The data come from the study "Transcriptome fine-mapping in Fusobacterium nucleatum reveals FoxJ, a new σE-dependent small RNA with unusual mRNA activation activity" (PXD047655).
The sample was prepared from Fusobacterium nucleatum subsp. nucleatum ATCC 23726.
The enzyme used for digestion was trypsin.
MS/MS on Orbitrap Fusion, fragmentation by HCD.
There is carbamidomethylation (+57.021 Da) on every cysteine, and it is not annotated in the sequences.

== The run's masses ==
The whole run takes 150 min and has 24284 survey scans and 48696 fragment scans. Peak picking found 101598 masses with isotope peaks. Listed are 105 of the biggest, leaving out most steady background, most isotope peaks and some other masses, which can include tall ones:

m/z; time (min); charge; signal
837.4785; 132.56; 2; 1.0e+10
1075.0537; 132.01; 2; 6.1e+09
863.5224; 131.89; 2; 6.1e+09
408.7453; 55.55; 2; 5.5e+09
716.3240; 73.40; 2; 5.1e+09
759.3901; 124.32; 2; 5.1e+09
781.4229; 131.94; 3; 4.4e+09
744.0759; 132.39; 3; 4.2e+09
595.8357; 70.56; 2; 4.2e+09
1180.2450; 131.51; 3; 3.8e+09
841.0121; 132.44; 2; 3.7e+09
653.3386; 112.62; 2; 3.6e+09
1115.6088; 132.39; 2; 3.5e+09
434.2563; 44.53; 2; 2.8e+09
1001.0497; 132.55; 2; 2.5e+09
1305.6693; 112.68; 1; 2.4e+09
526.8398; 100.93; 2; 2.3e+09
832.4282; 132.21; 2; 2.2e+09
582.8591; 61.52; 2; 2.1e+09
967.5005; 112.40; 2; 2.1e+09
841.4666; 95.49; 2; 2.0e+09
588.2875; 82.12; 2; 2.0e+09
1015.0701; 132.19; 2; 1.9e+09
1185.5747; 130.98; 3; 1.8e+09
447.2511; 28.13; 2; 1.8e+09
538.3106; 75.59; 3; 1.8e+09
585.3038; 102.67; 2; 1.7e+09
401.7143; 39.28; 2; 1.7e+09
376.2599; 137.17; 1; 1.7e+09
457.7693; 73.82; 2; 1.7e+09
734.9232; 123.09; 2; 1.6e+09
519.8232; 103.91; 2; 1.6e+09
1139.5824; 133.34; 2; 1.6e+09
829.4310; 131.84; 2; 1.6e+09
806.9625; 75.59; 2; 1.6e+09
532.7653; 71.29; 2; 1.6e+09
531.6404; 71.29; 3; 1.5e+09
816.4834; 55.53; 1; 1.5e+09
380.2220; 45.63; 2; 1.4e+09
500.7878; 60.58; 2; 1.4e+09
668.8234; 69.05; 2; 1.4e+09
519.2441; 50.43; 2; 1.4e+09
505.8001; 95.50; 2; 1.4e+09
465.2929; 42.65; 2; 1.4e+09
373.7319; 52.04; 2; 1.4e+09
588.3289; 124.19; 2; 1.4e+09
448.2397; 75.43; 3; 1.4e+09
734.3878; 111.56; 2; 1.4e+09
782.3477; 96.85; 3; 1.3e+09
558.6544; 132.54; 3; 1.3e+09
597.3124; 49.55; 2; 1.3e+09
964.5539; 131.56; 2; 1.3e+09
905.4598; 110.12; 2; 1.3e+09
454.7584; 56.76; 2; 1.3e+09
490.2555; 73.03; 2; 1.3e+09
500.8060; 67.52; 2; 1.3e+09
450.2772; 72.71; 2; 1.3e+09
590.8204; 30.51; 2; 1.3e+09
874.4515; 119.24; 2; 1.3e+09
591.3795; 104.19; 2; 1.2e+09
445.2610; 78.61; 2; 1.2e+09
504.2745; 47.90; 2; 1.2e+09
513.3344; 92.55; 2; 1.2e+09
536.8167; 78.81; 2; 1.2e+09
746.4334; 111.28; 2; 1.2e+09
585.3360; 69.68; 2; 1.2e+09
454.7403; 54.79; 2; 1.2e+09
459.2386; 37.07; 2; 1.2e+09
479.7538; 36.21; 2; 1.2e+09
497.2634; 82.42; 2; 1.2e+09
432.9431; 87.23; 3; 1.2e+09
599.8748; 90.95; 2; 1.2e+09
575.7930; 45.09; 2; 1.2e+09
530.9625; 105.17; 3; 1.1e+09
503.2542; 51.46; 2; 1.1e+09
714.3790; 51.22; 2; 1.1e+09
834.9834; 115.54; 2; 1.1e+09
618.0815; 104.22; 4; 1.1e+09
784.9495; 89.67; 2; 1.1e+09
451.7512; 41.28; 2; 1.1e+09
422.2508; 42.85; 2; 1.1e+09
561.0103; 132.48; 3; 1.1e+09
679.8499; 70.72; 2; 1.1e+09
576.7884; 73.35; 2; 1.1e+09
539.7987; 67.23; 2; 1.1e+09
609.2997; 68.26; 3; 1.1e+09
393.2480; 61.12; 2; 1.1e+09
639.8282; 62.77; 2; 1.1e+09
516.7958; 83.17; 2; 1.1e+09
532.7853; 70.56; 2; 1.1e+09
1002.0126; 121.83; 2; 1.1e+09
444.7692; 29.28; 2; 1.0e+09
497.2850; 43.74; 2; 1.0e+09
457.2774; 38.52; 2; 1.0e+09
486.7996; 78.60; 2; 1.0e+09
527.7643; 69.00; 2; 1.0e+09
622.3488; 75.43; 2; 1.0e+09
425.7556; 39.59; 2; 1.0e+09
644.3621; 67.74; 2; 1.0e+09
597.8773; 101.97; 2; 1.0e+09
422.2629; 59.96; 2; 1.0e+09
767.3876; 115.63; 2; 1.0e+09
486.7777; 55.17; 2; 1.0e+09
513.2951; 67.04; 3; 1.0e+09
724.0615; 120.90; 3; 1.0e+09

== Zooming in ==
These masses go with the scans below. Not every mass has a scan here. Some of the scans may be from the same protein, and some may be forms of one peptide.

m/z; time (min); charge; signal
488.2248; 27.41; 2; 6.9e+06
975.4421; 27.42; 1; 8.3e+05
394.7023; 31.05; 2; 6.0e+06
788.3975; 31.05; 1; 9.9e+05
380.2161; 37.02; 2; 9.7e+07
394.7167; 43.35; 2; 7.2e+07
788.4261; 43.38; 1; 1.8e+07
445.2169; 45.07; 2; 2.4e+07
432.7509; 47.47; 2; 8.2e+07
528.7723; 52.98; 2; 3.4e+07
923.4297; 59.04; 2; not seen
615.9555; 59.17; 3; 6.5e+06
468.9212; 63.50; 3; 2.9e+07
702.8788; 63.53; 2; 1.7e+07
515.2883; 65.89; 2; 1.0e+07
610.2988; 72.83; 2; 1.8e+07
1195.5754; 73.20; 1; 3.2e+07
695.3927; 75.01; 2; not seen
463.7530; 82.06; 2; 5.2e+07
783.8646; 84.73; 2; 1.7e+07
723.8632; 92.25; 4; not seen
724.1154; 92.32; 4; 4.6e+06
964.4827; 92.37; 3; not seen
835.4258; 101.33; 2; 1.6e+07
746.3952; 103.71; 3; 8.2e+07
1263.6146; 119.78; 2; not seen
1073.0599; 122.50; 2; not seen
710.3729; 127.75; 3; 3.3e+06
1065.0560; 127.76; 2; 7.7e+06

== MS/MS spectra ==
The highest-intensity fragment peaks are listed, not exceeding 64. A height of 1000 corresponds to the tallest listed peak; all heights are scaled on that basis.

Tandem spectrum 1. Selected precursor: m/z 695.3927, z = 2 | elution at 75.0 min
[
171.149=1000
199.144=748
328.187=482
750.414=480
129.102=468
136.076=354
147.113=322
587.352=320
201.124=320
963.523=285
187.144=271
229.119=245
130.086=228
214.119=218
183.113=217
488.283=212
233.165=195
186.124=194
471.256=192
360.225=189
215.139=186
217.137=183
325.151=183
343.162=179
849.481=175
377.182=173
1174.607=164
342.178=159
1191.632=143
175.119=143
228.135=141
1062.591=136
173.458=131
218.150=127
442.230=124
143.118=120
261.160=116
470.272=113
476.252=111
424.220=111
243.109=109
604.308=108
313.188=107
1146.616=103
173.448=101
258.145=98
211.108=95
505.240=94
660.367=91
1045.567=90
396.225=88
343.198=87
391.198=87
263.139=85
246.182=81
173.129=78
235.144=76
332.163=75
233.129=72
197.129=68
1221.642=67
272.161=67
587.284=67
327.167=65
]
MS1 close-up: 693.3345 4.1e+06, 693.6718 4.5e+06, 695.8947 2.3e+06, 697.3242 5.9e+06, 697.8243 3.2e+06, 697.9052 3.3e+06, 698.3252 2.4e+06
Peaks accounted for: y1+ +K = 147.113; y2+ +V = 246.182; y3+ +N = 360.225; y4+ +Q = 488.283; y5+ +V = 587.352; y6+ +Y = 750.414; y7+ +V = 849.481; y8+ +N = 963.523; y9+ +V = 1062.591; y10+ +E = 1191.632; b2+ +VV = 199.144; b3+ +E = 328.187; y1-H2O+ = 129.102; y1-NH3+ = 130.086; y3-NH3+ = 343.198; y4-H2O+ = 470.272; y4-NH3+ = 471.256; y9-NH3+ = 1045.567; y10-NH3+ = 1174.607; a2+ = 171.149; internal VN-CO = 186.124; internal VE-CO = 201.124; internal VE-H2O = 211.108; internal VN = 214.119; internal VQ = 228.135; internal VE = 229.119; internal VY-CO = 235.144; internal QN = 243.109; internal VY = 263.139; internal VNV = 313.188; internal EVN-H2O = 325.151; internal VQN = 342.178; internal EVN = 343.162; internal NVY = 377.182; internal YVQ = 391.198; internal VEVN = 442.230; internal VNVY = 476.252; internal YVQN = 505.240; imm Y = 136.076
Top candidate: VVEVNVYVQNVK
Conf.: 0.99
Alternative assignments: none in contention
Protein: Asp23/Gls24 family envelope stress response protein (HMPREF0397_1889, D5RFA4)

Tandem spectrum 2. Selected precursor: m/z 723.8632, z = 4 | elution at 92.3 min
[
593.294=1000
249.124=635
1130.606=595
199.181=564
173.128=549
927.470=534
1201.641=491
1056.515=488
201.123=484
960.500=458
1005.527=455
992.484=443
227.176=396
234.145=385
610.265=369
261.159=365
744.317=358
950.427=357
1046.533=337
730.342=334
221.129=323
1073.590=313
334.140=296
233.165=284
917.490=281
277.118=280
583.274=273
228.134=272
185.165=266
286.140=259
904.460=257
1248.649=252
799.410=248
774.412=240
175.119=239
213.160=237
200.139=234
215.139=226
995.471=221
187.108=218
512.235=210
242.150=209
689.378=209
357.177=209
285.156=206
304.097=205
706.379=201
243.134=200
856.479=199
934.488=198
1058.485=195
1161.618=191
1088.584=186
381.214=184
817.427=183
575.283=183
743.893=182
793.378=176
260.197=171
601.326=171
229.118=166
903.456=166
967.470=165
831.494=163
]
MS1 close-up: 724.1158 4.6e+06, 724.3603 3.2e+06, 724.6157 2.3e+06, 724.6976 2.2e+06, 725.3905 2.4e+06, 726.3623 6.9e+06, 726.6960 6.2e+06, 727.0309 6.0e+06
Peaks accounted for: y2+ +LK = 260.197; y8+ = 960.500; y9+ +I = 1073.590; y10+ +G = 1130.606; y11+ +A = 1201.641; y11++ = 601.326; y14++ +ADV = 743.893; y15++ +F = 817.427; y17++ +VT = 917.490; b2+ +AK = 200.139; b7+ = 744.317; b10+ +ISN = 1058.485; b14-NH3++ = 730.342; internal VAG = 228.134; internal AGI = 242.150; internal ADV = 286.140; internal FAD = 334.140; internal ENI = 357.177
Top candidate: AKEN[Deamidated]GENISNVTFADVAGIDEAKQELK with an M+1 precursor
Conf.: 0.65
Alternative assignments: AKENGEN[Deamidated]ISNVTFADVAGIDEAKQELK with an M+1 precursor (0.25)
Protein: ATP-dependent zinc metalloprotease FtsH (hflB, D5RDE4)

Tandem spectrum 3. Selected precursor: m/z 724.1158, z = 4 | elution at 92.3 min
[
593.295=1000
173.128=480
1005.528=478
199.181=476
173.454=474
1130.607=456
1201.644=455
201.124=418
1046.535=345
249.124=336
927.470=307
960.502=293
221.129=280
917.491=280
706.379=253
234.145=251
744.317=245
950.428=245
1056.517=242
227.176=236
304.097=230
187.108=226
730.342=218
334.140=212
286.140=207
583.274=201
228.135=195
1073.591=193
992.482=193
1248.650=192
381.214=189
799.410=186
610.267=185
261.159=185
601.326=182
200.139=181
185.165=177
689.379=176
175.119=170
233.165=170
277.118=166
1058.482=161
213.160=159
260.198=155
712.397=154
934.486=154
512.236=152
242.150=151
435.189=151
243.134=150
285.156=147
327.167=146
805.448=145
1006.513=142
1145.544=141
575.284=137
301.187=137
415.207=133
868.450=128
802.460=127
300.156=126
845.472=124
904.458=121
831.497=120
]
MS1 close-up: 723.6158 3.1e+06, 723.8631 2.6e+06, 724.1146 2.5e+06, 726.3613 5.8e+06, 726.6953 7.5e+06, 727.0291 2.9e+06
Peaks accounted for: y2+ +LK = 260.198; y7+ = 845.472; y8+ +D = 960.502; y9+ +I = 1073.591; y10+ +G = 1130.607; y11+ +A = 1201.644; y11++ = 601.326; y17++ = 917.491; b2+ +AK = 200.139; b7+ = 744.317; b10+ +ISN = 1058.482; b14-NH3++ = 730.342; a3+ = 301.187; internal VAG = 228.135; internal AGI = 242.150; internal ADV = 286.140; internal FAD = 334.140; internal TFAD = 435.189
Top candidate: AKEN[Deamidated]GENISNVTFADVAGIDEAKQELK with an M+2 precursor
Conf.: 0.70
Alternative assignments: AKENGEN[Deamidated]ISNVTFADVAGIDEAKQELK with an M+2 precursor (0.20)
Protein: ATP-dependent zinc metalloprotease FtsH (hflB, D5RDE4)

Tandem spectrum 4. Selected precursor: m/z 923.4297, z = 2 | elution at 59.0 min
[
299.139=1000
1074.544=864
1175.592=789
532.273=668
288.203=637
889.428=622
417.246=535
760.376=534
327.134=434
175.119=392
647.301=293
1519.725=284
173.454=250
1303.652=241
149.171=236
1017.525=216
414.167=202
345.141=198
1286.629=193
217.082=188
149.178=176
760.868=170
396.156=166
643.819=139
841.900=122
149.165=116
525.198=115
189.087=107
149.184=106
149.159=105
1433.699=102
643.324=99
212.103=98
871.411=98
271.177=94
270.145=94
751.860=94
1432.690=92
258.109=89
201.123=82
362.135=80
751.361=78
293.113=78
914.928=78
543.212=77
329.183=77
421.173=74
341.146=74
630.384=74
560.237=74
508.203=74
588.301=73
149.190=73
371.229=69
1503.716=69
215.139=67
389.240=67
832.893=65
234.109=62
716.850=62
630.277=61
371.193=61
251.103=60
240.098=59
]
Peaks accounted for: y1+ +R = 175.119; y2+ +I = 288.203; y3+ +E = 417.246; y4+ +D = 532.273; y5+ +D = 647.301; y7+ +EI = 889.428; y8+ +K = 1017.525; y9+ +G = 1074.544; y10+ +T = 1175.592; y10++ = 588.301; y11+ +Q = 1303.652; y12+ +E = 1432.690; y12++ = 716.850; y13+ +S = 1519.725; y14++ +Y = 841.900; b2+ +YY = 327.134; b3+ +S = 414.167; b4+ +E = 543.212; y2-NH3+ = 271.177; y5-NH3+ = 630.277; y7-H2O+ = 871.411; y11-NH3+ = 1286.629; y11-H2O++ = 643.324; y11-NH3++ = 643.819; y13-H2O++ = 751.361; y13-NH3++ = 751.860; y14-H2O++ = 832.893; b3-H2O+ = 396.156; b4-H2O+ = 525.198; a2+ = 299.139; internal SE-CO = 189.087; internal SE = 217.082; internal EQ-H2O = 240.098; internal YS = 251.103; internal EQ = 258.109; internal SEQ = 345.141; internal KEI = 371.229; internal YSEQ = 508.203; y12+ isotope = 1433.699
Top candidate: YYSEQTGKEIDDEIR
Conf.: 0.99
Alternative assignments: none in contention
Protein: ATP-dependent zinc metalloprotease FtsH (hflB, D5RDE4)

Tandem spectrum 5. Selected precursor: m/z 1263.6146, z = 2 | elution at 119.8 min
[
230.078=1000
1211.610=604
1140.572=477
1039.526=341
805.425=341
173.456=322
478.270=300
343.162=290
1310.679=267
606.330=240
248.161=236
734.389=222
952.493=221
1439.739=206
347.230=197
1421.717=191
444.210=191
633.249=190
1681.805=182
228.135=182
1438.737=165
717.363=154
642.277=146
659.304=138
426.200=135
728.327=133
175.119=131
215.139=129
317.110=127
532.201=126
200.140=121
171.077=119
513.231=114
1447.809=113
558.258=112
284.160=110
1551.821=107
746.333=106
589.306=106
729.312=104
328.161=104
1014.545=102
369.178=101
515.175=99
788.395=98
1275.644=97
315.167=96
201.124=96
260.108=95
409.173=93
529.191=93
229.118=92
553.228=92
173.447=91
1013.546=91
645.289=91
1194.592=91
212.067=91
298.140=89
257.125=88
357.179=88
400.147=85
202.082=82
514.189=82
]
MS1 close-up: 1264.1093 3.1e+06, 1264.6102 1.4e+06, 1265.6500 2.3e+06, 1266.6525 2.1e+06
Peaks accounted for: y2+ +TK = 248.161; y3+ +V = 347.230; y4+ +M = 478.270; y5+ +Q = 606.330; y6+ +Q = 734.389; y7+ +A = 805.425; y8+ +F = 952.493; y9+ +S = 1039.526; y10+ +T = 1140.572; y11+ +A = 1211.610; y12+ +V = 1310.679; y13+ +Q = 1438.737; y14+ +I = 1551.821; b2+ +DN = 230.078; b3+ +I = 343.162; b4+ +T = 444.210; b7+ +SGA = 659.304; b8+ +S = 746.333; y5-NH3+ = 589.306; y6-NH3+ = 717.363; y7-NH3+ = 788.395; y11-NH3+ = 1194.592; y13-NH3+ = 1421.717; b2-H2O+ = 212.067; b4-H2O+ = 426.200; b5-H2O+ = 513.231; b7-NH3+ = 642.277; b8-H2O+ = 728.327; b8-NH3+ = 729.312; a2+ = 202.082; a3+ = 315.167; internal NI-CO = 200.140; internal VT = 201.124; internal IT = 215.139; internal NI = 228.135; internal DI = 229.118; internal QQ = 257.125; internal QM = 260.108; internal SND = 317.110; internal AQQ = 328.161; internal DIQ = 357.179; y13+ isotope = 1439.739
Top candidate: DNITSGASNDIQVATSFAQQMVTK
Conf.: 0.99
Alternative assignments: none in contention
Protein: ATP-dependent zinc metalloprotease FtsH (hflB, D5RDE4)

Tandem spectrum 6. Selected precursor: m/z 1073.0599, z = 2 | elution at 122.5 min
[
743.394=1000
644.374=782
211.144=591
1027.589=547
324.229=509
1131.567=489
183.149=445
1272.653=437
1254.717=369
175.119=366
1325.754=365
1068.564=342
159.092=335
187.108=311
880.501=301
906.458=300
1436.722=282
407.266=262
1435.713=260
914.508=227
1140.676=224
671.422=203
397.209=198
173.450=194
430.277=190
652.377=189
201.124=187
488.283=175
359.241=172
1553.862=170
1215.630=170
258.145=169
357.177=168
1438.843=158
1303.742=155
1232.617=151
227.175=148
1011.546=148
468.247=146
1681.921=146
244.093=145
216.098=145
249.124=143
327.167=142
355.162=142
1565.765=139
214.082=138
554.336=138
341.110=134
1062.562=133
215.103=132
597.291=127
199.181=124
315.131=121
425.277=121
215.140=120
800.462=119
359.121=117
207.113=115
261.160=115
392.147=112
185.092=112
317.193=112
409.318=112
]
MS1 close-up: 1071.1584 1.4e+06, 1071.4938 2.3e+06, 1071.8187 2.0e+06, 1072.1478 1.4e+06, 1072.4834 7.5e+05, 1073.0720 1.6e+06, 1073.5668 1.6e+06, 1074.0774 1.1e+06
Peaks accounted for: y1+ +R = 175.119; y3+ +AA = 317.193; y4+ +L = 430.277; y7+ +GAI = 671.422; y8+ +E = 800.462; y9+ +N = 914.508; y10+ +L = 1027.589; y11+ +I = 1140.676; y12+ +N = 1254.717; y13+ +A = 1325.754; y14+ +L = 1438.843; y15+ +D = 1553.862; y17+ +GA = 1681.921; internal GAD = 244.093; internal AGAD = 315.131; internal LNE = 357.177
Top candidate: TSGM[Oxidation]AGADLANILNEGAILAAR
Conf.: 0.90
Alternative assignments: none in contention
Protein: ATP-dependent zinc metalloprotease FtsH (hflB, D5RDE4)
Looks chimeric with: NGEGPSWGSSLFEDNAEYGFGMHVGVEALR [z=3] - y3+ = 359.241; y4+ = 488.283; y6+ = 644.374; y8+ = 880.501; y9+ = 1011.546; y10+ = 1068.564; y11+ = 1215.630; y12+ = 1272.653; y13+ = 1435.713

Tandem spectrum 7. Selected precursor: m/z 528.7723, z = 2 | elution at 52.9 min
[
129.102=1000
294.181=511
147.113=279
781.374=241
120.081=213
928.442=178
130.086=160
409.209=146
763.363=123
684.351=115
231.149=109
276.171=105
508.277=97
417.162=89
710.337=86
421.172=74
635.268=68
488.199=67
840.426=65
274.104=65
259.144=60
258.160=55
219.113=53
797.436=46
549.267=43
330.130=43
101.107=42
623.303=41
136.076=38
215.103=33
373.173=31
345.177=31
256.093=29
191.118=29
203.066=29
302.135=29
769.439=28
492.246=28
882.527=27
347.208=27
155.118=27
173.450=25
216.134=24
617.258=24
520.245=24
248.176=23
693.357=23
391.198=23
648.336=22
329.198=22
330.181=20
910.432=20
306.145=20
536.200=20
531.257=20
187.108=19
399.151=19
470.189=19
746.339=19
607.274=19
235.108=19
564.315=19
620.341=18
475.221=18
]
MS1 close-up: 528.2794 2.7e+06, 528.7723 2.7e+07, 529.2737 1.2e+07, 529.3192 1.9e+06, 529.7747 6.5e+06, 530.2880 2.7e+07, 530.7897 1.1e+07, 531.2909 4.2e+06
Peaks accounted for: y1+ +K = 147.113; y2+ +F = 294.181; y3+ +D = 409.209; y4+ +V = 508.277; y5+ +D = 623.303; y6+ +S = 710.337; y7+ +A = 781.374; y8+ +F = 928.442; b2+ +KF = 276.171; b3+ +A = 347.208; b5+ +SD = 549.267; b6+ +V = 648.336; b7+ +D = 763.363; b8+ +F = 910.432; y1-H2O+ = 129.102; y1-NH3+ = 130.086; y3-H2O+ = 391.198; b2-H2O+ = 258.160; b2-NH3+ = 259.144; b3-H2O+ = 329.198; b3-NH3+ = 330.181; b5-H2O+ = 531.257; b7-NH3+ = 746.339; a1+ = 101.107; a2+ = 248.176; a6+ = 620.341; internal DV-CO = 187.108; internal FA-CO = 191.118; internal SD = 203.066; internal DV = 215.103; internal FA = 219.113; internal ASD-H2O = 256.093; internal ASD = 274.104; internal SDV = 302.135; internal FAS = 306.145; internal DVD = 330.130; internal ASDV = 373.173; internal SDVD = 417.162; internal FASD = 421.172; imm F = 120.081
Top candidate: KFASDVDFK
Conf.: 0.99
Alternative assignments: none in contention
Protein: ATP-dependent zinc metalloprotease FtsH (hflB, D5RDE4)

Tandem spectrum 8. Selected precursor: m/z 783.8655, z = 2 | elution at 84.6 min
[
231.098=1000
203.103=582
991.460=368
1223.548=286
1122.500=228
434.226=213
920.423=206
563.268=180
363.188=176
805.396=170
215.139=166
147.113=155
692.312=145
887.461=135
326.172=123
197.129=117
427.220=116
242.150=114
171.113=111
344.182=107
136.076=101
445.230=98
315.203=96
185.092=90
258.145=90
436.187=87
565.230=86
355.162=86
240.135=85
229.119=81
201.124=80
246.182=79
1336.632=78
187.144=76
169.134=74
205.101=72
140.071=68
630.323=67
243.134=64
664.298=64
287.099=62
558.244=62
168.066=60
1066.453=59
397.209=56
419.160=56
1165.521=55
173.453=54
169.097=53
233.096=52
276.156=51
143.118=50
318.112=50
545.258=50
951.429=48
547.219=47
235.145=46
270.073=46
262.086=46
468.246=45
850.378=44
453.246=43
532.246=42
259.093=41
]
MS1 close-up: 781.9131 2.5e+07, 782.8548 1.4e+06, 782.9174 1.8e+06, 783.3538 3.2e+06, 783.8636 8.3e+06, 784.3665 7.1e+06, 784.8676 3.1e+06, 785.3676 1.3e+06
Peaks accounted for: y1+ +K = 147.113; y2+ +E = 276.156; y3+ +S = 363.188; y4+ +A = 434.226; y5+ +E = 563.268; y6+ +E = 692.312; y7+ +L = 805.396; y8+ +D = 920.423; y9+ +A = 991.460; y10+ +M = 1122.500; y11+ +T = 1223.548; y12+ +I = 1336.632; b2+ +TE = 231.098; b3+ +I = 344.182; b4+ +T = 445.230; y2-H2O+ = 258.145; y5-H2O+ = 545.258; b3-H2O+ = 326.172; b4-H2O+ = 427.220; a2+ = 203.103; internal IT-CO = 187.144; internal IT-H2O = 197.129; internal DL-CO = 201.124; internal TM-CO = 205.101; internal IT = 215.139; internal DL = 229.119; internal TM = 233.096; internal EI = 243.134; internal EE = 259.093; internal MAD = 318.112; internal TMAD = 419.160
Top candidate: TEITMADLEEASEK
Conf.: 0.99
Alternative assignments: none in contention
Protein: ATP-dependent zinc metalloprotease FtsH (hflB, D5RDE4)

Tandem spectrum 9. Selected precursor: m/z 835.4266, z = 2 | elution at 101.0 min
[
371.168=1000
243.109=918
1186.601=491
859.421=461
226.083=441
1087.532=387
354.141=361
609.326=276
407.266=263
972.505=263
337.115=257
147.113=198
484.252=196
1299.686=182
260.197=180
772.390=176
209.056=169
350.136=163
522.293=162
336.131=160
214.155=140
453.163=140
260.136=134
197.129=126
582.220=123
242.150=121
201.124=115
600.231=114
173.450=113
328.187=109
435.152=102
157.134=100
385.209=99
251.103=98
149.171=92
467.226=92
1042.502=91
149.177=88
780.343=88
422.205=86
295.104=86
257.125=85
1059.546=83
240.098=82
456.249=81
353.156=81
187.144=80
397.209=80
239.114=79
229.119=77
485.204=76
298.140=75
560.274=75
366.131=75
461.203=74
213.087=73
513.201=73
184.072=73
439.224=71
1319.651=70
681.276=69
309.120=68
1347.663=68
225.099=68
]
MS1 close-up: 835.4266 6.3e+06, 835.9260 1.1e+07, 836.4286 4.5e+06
Peaks accounted for: y1+ +K = 147.113; y2+ +I = 260.197; y3+ +F = 407.266; y4+ +D = 522.293; y5+ +S = 609.326; y6+ +Y = 772.390; y7+ +S = 859.421; y8+ +I = 972.505; y9+ +D = 1087.532; y10+ +V = 1186.601; y11+ +I = 1299.686; b2+ +NQ = 243.109; b3+ +Q = 371.168; b4+ +I = 484.252; b2-H2O+ = 225.099; b2-NH3+ = 226.083; b3-H2O+ = 353.156; b3-NH3+ = 354.141; b4-NH3+ = 467.226; internal IS = 201.124; internal QI-CO = 214.155; internal DI = 229.119; internal QI = 242.150; internal SY = 251.103; internal QQ = 257.125; internal IVD = 328.187; internal SDF = 350.136; internal YSD = 366.131; internal SYSD = 453.163; internal QIVD = 456.249; internal YSDF = 513.201
Top candidate: NQQIVDISYSDFIK
Conf.: 0.99
Alternative assignments: none in contention
Protein: ATP-dependent zinc metalloprotease FtsH (hflB, D5RDE4)

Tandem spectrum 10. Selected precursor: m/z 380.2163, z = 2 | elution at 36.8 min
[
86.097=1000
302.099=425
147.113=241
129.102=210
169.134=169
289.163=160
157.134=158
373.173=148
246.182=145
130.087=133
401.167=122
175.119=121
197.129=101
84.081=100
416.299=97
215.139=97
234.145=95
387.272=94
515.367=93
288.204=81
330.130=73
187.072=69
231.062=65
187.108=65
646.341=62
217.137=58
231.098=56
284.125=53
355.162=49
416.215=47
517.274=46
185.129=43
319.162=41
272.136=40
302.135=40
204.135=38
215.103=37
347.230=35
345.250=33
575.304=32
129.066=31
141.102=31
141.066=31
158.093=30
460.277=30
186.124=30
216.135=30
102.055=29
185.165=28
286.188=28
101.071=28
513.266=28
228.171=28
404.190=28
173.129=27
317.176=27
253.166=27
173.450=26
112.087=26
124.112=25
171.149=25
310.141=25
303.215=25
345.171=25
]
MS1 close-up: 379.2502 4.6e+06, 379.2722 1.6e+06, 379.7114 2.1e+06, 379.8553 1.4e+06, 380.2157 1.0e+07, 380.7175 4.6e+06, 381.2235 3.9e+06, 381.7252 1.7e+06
Peaks accounted for: y1+ +K = 147.113; y2+ +V = 246.182; y3+ +V = 345.250; y4+ +D = 460.277; y5+ +D = 575.304; y6+ +A = 646.341; b2+ +IA = 185.129; y1-H2O+ = 129.102; y1-NH3+ = 130.087; y2-H2O+ = 228.171; a2+ = 157.134; internal ADD = 302.099; internal DDV = 330.130; internal ADDV = 401.167; imm K-NH3 = 84.081; imm L/I = 86.097
Top candidate: IADDVVK
Conf.: 0.99
Alternative assignments: none in contention
Protein: Asp23/Gls24 family envelope stress response protein (HMPREF0397_1889, D5RFA4)

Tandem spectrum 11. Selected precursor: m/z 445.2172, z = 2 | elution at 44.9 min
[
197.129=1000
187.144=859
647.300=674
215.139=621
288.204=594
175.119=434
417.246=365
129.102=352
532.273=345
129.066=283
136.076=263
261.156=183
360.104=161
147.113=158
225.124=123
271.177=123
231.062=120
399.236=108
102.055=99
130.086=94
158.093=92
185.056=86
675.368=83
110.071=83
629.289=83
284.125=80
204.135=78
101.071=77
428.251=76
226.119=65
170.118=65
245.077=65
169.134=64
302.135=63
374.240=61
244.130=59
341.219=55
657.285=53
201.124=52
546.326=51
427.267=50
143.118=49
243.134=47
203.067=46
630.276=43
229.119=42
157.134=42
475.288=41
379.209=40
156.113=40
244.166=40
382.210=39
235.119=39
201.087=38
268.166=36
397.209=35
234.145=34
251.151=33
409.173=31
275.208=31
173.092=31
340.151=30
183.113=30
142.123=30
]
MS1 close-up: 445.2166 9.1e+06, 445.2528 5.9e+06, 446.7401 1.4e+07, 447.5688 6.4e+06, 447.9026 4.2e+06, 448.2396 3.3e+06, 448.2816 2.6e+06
Relative to scan 4, this peptide measures about 956.43 Da lighter. The peaks in common include scan 4's y1+, y2+, y3+, y4+ and y5+.
Peaks accounted for: y1+ +R = 175.119; y2+ +I = 288.204; y3+ +E = 417.246; y4+ +D = 532.273; y5+ +D = 647.300; b2+ +EI = 243.134; y1-NH3+ = 158.093; y2-NH3+ = 271.177; y3-H2O+ = 399.236; y5-H2O+ = 629.289; y5-NH3+ = 630.276; b2-H2O+ = 225.124; b3-H2O+ = 340.151; a1+ = 102.055; a2+ = 215.139; internal ID-CO = 201.124; internal DD-CO = 203.067; internal ID = 229.119; internal DD = 231.062; internal DE = 245.077; internal DDE = 360.104
Top candidate: EIDDEIR
Conf.: 0.99
Alternative assignments: none in contention
Protein: ATP-dependent zinc metalloprotease FtsH (hflB, D5RDE4)

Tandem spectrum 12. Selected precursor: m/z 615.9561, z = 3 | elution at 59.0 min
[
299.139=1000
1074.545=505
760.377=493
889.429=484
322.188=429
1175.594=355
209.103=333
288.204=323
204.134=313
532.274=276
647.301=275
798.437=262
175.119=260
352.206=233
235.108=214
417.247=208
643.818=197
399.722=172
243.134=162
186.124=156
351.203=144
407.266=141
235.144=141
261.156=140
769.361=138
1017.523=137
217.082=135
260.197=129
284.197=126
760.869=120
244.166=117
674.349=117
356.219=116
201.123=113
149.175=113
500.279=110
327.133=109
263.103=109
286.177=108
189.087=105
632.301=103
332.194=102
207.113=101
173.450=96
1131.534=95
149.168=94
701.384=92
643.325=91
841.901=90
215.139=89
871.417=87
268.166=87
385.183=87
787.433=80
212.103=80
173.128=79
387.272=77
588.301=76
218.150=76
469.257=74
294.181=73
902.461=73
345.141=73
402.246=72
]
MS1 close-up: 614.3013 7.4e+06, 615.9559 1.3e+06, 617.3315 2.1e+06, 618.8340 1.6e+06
Same neutral mass as scan 4, at another charge and at about the same time. Recurring here: scan 4's y4+, y5+, y7+, y8+, y9+, y10+, y10++ and y14++.
Peaks accounted for: y1+ +R = 175.119; y2+ +I = 288.204; y3+ +E = 417.247; y4+ +D = 532.274; y5+ +D = 647.301; y7+ +EI = 889.429; y8+ +K = 1017.523; y9+ +G = 1074.545; y10+ +T = 1175.594; y10++ = 588.301; y14++ = 841.901; b2+ +YY = 327.133; y7-H2O+ = 871.417; y11-H2O++ = 643.325; y11-NH3++ = 643.818; a2+ = 299.139; internal GK = 186.124; internal SE-CO = 189.087; internal EI-CO = 215.139; internal SE = 217.082; internal EI = 243.134; internal SEQ = 345.141
Top candidate: YYSEQTGKEIDDEIR
Conf.: 0.99
Alternative assignments: none in contention
Protein: ATP-dependent zinc metalloprotease FtsH (hflB, D5RDE4)

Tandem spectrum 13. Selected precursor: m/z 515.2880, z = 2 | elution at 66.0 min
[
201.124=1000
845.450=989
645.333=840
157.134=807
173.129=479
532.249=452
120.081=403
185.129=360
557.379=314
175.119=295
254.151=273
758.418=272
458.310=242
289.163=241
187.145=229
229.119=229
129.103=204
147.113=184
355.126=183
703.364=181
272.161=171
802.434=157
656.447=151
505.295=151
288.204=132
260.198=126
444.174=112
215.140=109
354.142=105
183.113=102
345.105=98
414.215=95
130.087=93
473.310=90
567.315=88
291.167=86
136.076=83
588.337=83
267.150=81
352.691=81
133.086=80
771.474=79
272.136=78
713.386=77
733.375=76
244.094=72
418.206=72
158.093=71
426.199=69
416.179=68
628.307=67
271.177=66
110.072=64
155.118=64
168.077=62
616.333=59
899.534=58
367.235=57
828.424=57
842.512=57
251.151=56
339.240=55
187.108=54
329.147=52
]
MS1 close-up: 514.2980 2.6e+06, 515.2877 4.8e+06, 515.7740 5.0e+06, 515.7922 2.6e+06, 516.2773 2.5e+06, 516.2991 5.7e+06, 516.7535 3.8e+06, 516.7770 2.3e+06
Peaks accounted for: y1+ +R = 175.119; y2+ +N = 289.163; y3+ +E = 418.206; y4+ +N = 532.249; y5+ +L = 645.333; y6+ +I = 758.418; y7+ +S = 845.450; b2+ +AL = 185.129; b3+ +S = 272.161; y1-NH3+ = 158.093; y2-NH3+ = 272.136; y5-NH3+ = 628.307; y7-NH3+ = 828.424; b3-H2O+ = 254.151; b4-H2O+ = 367.235; a2+ = 157.134; internal LS-CO = 173.129; internal LS-H2O = 183.113; internal LS = 201.124; internal NE = 244.094
Top candidate: ALSILNENR
Conf.: 0.99
Alternative assignments: none in contention
Protein: ATP-dependent zinc metalloprotease FtsH (hflB, D5RDE4)

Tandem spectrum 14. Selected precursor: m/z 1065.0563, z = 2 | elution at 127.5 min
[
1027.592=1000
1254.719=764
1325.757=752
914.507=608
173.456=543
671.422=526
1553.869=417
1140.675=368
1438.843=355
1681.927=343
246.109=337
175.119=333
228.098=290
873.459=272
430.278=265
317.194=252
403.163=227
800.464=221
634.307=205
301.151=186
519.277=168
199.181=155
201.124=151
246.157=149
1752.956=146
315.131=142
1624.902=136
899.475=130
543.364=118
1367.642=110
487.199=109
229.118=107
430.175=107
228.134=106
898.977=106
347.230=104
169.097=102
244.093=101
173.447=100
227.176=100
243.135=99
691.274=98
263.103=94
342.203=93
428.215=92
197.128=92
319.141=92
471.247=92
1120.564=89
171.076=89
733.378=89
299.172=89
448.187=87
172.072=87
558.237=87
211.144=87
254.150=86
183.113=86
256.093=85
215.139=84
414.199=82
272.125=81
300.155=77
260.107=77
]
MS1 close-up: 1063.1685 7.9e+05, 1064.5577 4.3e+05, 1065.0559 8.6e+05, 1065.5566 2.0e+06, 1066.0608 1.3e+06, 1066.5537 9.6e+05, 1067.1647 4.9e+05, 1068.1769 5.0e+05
Compared with scan 6, the neutral mass is about 16.01 Da lighter. The peaks in common include that scan's y9+, y10+, y11+, y12+, y13+, y14+, y15+ and y17+.
Peaks accounted for: y1+ +R = 175.119; y2+ +A = 246.157; y3+ +A = 317.194; y4+ +L = 430.278; y5+ +I = 543.364; y7+ +GA = 671.422; y8+ +E = 800.464; y9+ +N = 914.507; y10+ +L = 1027.592; y11+ +I = 1140.675; y12+ +N = 1254.719; y13+ +A = 1325.757; y14+ +L = 1438.843; y15+ +D = 1553.869; y16+ +A = 1624.902; y17+ +G = 1681.927; y18+ +A = 1752.956; b3+ +TSG = 246.109; b5+ +MA = 448.187; b8+ +GAD = 691.274; b2-H2O+ = 171.076; b3-H2O+ = 228.098; b5-H2O+ = 430.175; b6-H2O+ = 487.199; b7-H2O+ = 558.237; internal IL-CO = 199.181; internal DL-CO = 201.124; internal IL = 227.176; internal NI = 228.134; internal DL = 229.118; internal NE = 244.093; internal GMA = 260.107; internal LAN = 299.172; internal ADL = 300.155; internal AGAD = 315.131; internal DLAN = 414.199
Top candidate: TSGMAGADLANILNEGAILAAR
Conf.: 0.99
Alternative assignments: none in contention
Protein: ATP-dependent zinc metalloprotease FtsH (hflB, D5RDE4)

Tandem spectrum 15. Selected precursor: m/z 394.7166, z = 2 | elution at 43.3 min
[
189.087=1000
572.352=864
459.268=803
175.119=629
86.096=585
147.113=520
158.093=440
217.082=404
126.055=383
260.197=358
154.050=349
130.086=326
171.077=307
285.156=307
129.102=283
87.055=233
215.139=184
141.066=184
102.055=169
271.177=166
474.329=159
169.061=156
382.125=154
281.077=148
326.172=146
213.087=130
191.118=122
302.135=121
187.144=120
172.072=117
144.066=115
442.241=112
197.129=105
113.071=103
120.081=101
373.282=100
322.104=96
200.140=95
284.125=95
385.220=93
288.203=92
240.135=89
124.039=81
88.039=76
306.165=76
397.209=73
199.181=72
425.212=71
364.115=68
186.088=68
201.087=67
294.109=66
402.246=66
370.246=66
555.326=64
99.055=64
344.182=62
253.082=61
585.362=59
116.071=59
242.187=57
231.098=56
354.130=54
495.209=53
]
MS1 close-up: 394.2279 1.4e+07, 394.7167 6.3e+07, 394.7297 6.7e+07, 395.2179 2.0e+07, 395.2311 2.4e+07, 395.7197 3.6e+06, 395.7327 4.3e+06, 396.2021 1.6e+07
Peaks accounted for: y1+ +R = 175.119; y2+ +I = 288.203; y3+ +N = 402.246; y4+ +G = 459.268; y5+ +L = 572.352; b2+ +SE = 217.082; y1-NH3+ = 158.093; y2-NH3+ = 271.177; y3-NH3+ = 385.220; y4-NH3+ = 442.241; y5-NH3+ = 555.326; a2+ = 189.087; internal GN = 172.072; internal LGN = 285.156; imm L/I = 86.096; imm N = 87.055; imm E = 102.055
Top candidate: SELGNIR
Conf.: 0.95
Alternative assignments: none in contention
Protein: Asp23/Gls24 family envelope stress response protein (HMPREF0397_1889, D5RFA4)

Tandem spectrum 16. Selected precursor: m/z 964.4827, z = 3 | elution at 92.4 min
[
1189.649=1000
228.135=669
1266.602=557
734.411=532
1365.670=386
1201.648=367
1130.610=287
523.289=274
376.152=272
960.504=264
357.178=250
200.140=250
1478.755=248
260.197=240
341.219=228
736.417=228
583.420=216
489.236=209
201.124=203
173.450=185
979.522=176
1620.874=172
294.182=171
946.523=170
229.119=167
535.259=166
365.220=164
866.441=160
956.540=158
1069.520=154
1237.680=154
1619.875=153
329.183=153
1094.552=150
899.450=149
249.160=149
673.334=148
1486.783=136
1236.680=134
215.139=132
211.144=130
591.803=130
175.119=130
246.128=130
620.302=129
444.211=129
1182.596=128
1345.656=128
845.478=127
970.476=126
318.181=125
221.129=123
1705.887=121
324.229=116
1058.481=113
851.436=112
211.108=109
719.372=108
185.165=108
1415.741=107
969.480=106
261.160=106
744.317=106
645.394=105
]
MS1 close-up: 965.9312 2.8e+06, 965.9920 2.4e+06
Peaks accounted for: y2+ +LK = 260.197; y5+ +KQE = 645.394; y7+ +EA = 845.478; y8+ +D = 960.504; y10+ +GI = 1130.610; y11+ +A = 1201.648; y13+ +DV = 1415.741; y14+ +A = 1486.783; b2+ +AK = 200.140; b3+ +E = 329.183; b4+ +N[Deamidated] = 444.211; b7+ +GEN = 744.317; b10+ +ISN = 1058.481
Top candidate: AKEN[Deamidated]GENISNVTFADVAGIDEAKQELK
Conf.: 0.95
Alternative assignments: none in contention
Protein: ATP-dependent zinc metalloprotease FtsH (hflB, D5RDE4)

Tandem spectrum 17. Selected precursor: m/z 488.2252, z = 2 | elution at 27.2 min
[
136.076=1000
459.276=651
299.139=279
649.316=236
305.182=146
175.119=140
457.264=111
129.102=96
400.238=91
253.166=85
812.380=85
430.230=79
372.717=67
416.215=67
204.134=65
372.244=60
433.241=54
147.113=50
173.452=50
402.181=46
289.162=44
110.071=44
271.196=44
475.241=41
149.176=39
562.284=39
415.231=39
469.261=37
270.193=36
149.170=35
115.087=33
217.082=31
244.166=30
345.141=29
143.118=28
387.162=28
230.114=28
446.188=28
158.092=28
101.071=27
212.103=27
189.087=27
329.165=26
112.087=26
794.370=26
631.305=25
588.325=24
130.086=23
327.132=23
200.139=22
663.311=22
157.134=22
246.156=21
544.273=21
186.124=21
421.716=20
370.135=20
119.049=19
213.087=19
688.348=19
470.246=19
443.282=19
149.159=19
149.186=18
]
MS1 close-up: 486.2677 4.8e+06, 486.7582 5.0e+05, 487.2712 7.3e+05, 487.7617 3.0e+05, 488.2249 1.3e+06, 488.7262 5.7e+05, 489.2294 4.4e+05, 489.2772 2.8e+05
Against scan 4, this peptide measures about 870.41 Da lighter. Recurring here: scan 4's b2+. Moved by the same mass: that scan's y8+ to 147.113 (y1+ here), y9+ to 204.134 (y2+ here), y10+ to 305.182 (y3+ here), y11+ to 433.241 (y4+ here), y12+ to 562.284 (y5+ here).
Peaks accounted for: y1+ +K = 147.113; y2+ +G = 204.134; y3+ +T = 305.182; y4+ +Q = 433.241; y5+ +E = 562.284; y6+ +S = 649.316; y7+ +Y = 812.380; b2+ +YY = 327.132; y1-H2O+ = 129.102; y1-NH3+ = 130.086; y2-H2O+ = 186.124; y4-H2O+ = 415.231; y4-NH3+ = 416.215; y5-H2O+ = 544.273; y6-H2O+ = 631.305; y7-H2O+ = 794.370; a2+ = 299.139; internal SE-CO = 189.087; internal QT-H2O = 212.103; internal SE = 217.082; internal QT = 230.114; internal SEQ = 345.141; internal SEQT = 446.188; imm Q = 101.071; imm Y = 136.076
Top candidate: YYSEQTGK
Conf.: 0.99
Alternative assignments: none in contention
Protein: ATP-dependent zinc metalloprotease FtsH (hflB, D5RDE4)

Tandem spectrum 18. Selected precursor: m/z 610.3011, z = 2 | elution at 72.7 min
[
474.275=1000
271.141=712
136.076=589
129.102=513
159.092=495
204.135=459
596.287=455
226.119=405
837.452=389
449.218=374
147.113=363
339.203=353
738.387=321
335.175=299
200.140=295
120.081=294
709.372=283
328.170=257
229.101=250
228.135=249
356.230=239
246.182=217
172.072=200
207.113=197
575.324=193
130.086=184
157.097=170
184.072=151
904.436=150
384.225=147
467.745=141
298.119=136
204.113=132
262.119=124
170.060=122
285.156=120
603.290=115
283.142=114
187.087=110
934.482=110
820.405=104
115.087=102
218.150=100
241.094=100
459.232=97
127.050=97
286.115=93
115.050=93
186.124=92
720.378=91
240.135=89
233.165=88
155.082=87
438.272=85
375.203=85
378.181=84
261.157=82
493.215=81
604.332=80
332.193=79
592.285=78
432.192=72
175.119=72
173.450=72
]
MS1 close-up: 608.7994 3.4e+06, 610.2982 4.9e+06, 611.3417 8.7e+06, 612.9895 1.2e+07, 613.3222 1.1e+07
Peaks accounted for: y1+ +K = 147.113; y2+ +G = 204.135; y3+ +M = 335.175; y4+ +N = 449.218; y5+ +F = 596.287; y6+ +I = 709.372; y8+ +PQ = 934.482; y8++ = 467.745; b2+ +GG = 115.050; b3+ +G = 172.072; b5+ +GG = 286.115; y1-H2O+ = 129.102; y1-NH3+ = 130.086; y2-H2O+ = 186.124; y4-NH3+ = 432.192; y7-NH3+ = 820.405; y8-NH3++ = 459.232; b7-H2O+ = 493.215; internal GPQ = 283.142; internal PQI = 339.203; internal IFN = 375.203; imm F = 120.081
Top candidate: GGGGGPQIFNMGK
Conf.: 0.99
Alternative assignments: none in contention
Protein: ATP-dependent zinc metalloprotease FtsH (hflB, D5RDE4)
Looks chimeric with: VGNIVYTPMVK [z=2] - b2+ = 157.097; y2+ = 246.182; b3+ = 271.141; b4+ = 384.225; y4+ = 474.275; y5+ = 575.324; y6+ = 738.387; y7+ = 837.452

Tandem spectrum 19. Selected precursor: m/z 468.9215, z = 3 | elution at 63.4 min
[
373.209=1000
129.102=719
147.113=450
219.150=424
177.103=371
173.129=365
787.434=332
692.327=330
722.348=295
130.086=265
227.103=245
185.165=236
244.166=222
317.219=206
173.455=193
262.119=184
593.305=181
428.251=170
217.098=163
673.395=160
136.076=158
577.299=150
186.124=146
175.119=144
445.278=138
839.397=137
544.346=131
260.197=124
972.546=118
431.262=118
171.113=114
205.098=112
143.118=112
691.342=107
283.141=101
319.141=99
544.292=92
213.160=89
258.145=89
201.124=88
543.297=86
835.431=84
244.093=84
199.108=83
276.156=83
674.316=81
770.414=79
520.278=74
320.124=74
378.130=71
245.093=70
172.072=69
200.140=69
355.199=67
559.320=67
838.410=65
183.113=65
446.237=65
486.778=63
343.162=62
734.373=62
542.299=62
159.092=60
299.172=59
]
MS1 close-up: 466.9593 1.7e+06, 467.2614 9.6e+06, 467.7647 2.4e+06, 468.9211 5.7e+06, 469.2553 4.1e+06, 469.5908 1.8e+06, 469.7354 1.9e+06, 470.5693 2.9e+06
Peaks accounted for: y1+ +K = 147.113; y2+ +L = 260.197; y3+ +G = 317.219; y4+ +Q = 445.278; y5+ +V = 544.346; y6+ +E = 673.395; y7+ +N = 787.434; y9+ +GK = 972.546; y9++ = 486.778; y10++ +D = 544.292; b2+ +LG = 171.113; y1-H2O+ = 129.102; y1-NH3+ = 130.086; y4-NH3+ = 428.251; a2+ = 143.118; internal QGL = 299.172; internal GFD = 320.124; internal NEV = 343.162
Top candidate: LGFDGKNEVQGLK
Conf.: 0.99
Alternative assignments: none in contention
Protein: ATP-dependent zinc metalloprotease FtsH (hflB, D5RDE4)
Looks chimeric with: VLEFEAAR [z=2] - y1+ = 175.119; b2+ = 213.160; y4+ = 446.237; y5+ = 593.305; y6+ = 722.348; y7+ = 835.431

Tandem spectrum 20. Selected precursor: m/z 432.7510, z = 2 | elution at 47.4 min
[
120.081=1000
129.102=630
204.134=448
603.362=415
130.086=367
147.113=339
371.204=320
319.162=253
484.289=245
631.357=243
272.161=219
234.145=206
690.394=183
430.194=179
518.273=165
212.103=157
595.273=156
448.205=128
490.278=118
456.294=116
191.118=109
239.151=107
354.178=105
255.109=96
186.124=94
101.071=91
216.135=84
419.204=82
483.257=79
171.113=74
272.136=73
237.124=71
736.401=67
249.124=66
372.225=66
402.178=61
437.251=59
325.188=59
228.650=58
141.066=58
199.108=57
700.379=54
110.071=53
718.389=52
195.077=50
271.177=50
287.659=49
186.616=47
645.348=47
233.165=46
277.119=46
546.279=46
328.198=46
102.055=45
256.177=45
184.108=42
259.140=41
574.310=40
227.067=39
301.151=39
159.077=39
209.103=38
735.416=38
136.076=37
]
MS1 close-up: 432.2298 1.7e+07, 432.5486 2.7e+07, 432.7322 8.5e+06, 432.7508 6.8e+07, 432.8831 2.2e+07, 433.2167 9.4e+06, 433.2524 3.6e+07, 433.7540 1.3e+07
Peaks accounted for: y1+ +K = 147.113; y2+ +S = 234.145; b2+ +VR = 256.177; b3+ +D = 371.204; b4+ +L = 484.289; b5+ +F = 631.357; b6+ +S = 718.389; y1-H2O+ = 129.102; y1-NH3+ = 130.086; y2-H2O+ = 216.135; b2-NH3+ = 239.151; b3-NH3+ = 354.178; b6-H2O+ = 700.379; a4+ = 456.294; a5+ = 603.362; a6+ = 690.394; imm F = 120.081
Top candidate: VRDLFSK
Conf.: 0.80
Alternative assignments: none in contention
Protein: ATP-dependent zinc metalloprotease FtsH (hflB, D5RDE4), if the peptide is right

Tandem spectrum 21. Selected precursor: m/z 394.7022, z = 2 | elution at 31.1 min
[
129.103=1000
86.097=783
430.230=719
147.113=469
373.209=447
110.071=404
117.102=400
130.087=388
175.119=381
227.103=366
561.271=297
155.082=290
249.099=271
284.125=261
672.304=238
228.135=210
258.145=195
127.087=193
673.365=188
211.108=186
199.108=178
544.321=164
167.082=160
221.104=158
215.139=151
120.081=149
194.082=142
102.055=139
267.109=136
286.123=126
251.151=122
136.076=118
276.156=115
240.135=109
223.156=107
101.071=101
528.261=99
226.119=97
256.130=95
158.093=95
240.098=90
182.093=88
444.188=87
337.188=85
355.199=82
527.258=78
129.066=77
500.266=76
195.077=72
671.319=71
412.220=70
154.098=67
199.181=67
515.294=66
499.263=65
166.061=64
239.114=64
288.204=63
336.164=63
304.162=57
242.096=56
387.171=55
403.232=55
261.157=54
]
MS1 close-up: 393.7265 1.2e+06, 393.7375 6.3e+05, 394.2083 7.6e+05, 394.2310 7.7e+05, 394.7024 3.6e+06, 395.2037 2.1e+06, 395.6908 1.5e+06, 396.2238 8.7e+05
Peaks accounted for: y1+ +K = 147.113; y2+ +E = 276.156; y3+ +P = 373.209; y4+ +G = 430.230; y5+ +M = 561.271; b2+ +VQ = 228.135; y1-H2O+ = 129.103; y1-NH3+ = 130.087; y2-H2O+ = 258.145; y3-H2O+ = 355.199; y4-H2O+ = 412.220; y6-H2O+ = 671.319; y6-NH3+ = 672.304; y6-H2O++ = 336.164; b2-NH3+ = 211.108; internal GPE = 284.125; internal MGP = 286.123; imm Q = 101.071; imm E = 102.055
Top candidate: VQMGPEK
Conf.: 0.99
Alternative assignments: none in contention
Protein: ATP-dependent zinc metalloprotease FtsH (hflB, D5RDE4)

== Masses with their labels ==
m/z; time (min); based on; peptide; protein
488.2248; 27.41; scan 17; YYSEQTGK; hflB
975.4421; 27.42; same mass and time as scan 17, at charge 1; YYSEQTGK; hflB
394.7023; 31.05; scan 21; VQMGPEK; hflB
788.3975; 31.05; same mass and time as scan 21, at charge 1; VQMGPEK; hflB
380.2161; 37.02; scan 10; IADDVVK; Asp23/Gls24 family envelope stress response protein (D5RFA4)
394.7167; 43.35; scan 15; SELGNIR; Asp23/Gls24 family envelope stress response protein (D5RFA4)
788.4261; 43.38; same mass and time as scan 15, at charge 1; SELGNIR; Asp23/Gls24 family envelope stress response protein (D5RFA4)
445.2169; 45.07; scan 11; EIDDEIR; hflB
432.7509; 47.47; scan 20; VRDLFSK (uncertain); hflB, if the peptide is right
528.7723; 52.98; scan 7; KFASDVDFK; hflB
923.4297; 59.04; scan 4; YYSEQTGKEIDDEIR; hflB
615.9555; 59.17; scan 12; YYSEQTGKEIDDEIR; hflB
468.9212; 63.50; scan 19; LGFDGKNEVQGLK; hflB
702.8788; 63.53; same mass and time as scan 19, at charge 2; LGFDGKNEVQGLK; hflB
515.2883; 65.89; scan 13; ALSILNENR; hflB
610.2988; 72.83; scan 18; GGGGGPQIFNMGK; hflB
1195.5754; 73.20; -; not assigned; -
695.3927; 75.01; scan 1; VVEVNVYVQNVK; Asp23/Gls24 family envelope stress response protein (D5RFA4)
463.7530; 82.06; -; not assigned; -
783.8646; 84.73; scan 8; TEITMADLEEASEK; hflB
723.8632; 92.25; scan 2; AKEN[Deamidated]GENISNVTFADVAGIDEAKQELK with an M+1 precursor (uncertain); hflB
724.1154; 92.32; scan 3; AKEN[Deamidated]GENISNVTFADVAGIDEAKQELK with an M+2 precursor (uncertain); hflB
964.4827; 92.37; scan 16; AKEN[Deamidated]GENISNVTFADVAGIDEAKQELK; hflB
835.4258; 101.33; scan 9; NQQIVDISYSDFIK; hflB
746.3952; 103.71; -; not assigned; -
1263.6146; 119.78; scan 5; DNITSGASNDIQVATSFAQQMVTK; hflB
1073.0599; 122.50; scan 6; TSGM[Oxidation]AGADLANILNEGAILAAR; hflB
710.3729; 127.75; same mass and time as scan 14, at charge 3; TSGMAGADLANILNEGAILAAR; hflB
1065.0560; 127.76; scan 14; TSGMAGADLANILNEGAILAAR; hflB

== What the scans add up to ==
- Scans 1, 10 and 15: 3 peptides of Asp23/Gls24 family envelope stress response protein (HMPREF0397_1889, D5RFA4). These scans cover residues 11-24 and 107-118 of its 131 residues.
- Scans 2, 3, 4, 5, 6, 7, 8, 9, 11, 12, 13, 14, 16, 17, 18, 19 and 21: 13 peptides of ATP-dependent zinc metalloprotease FtsH (hflB, D5RDE4). These scans cover residues 117-130, 169-181, 244-256, 259-285, 459-467, 473-494, 498-518, 603-626, 651-665 and 675-683 of its 713 residues. Scan 20 may belong here too.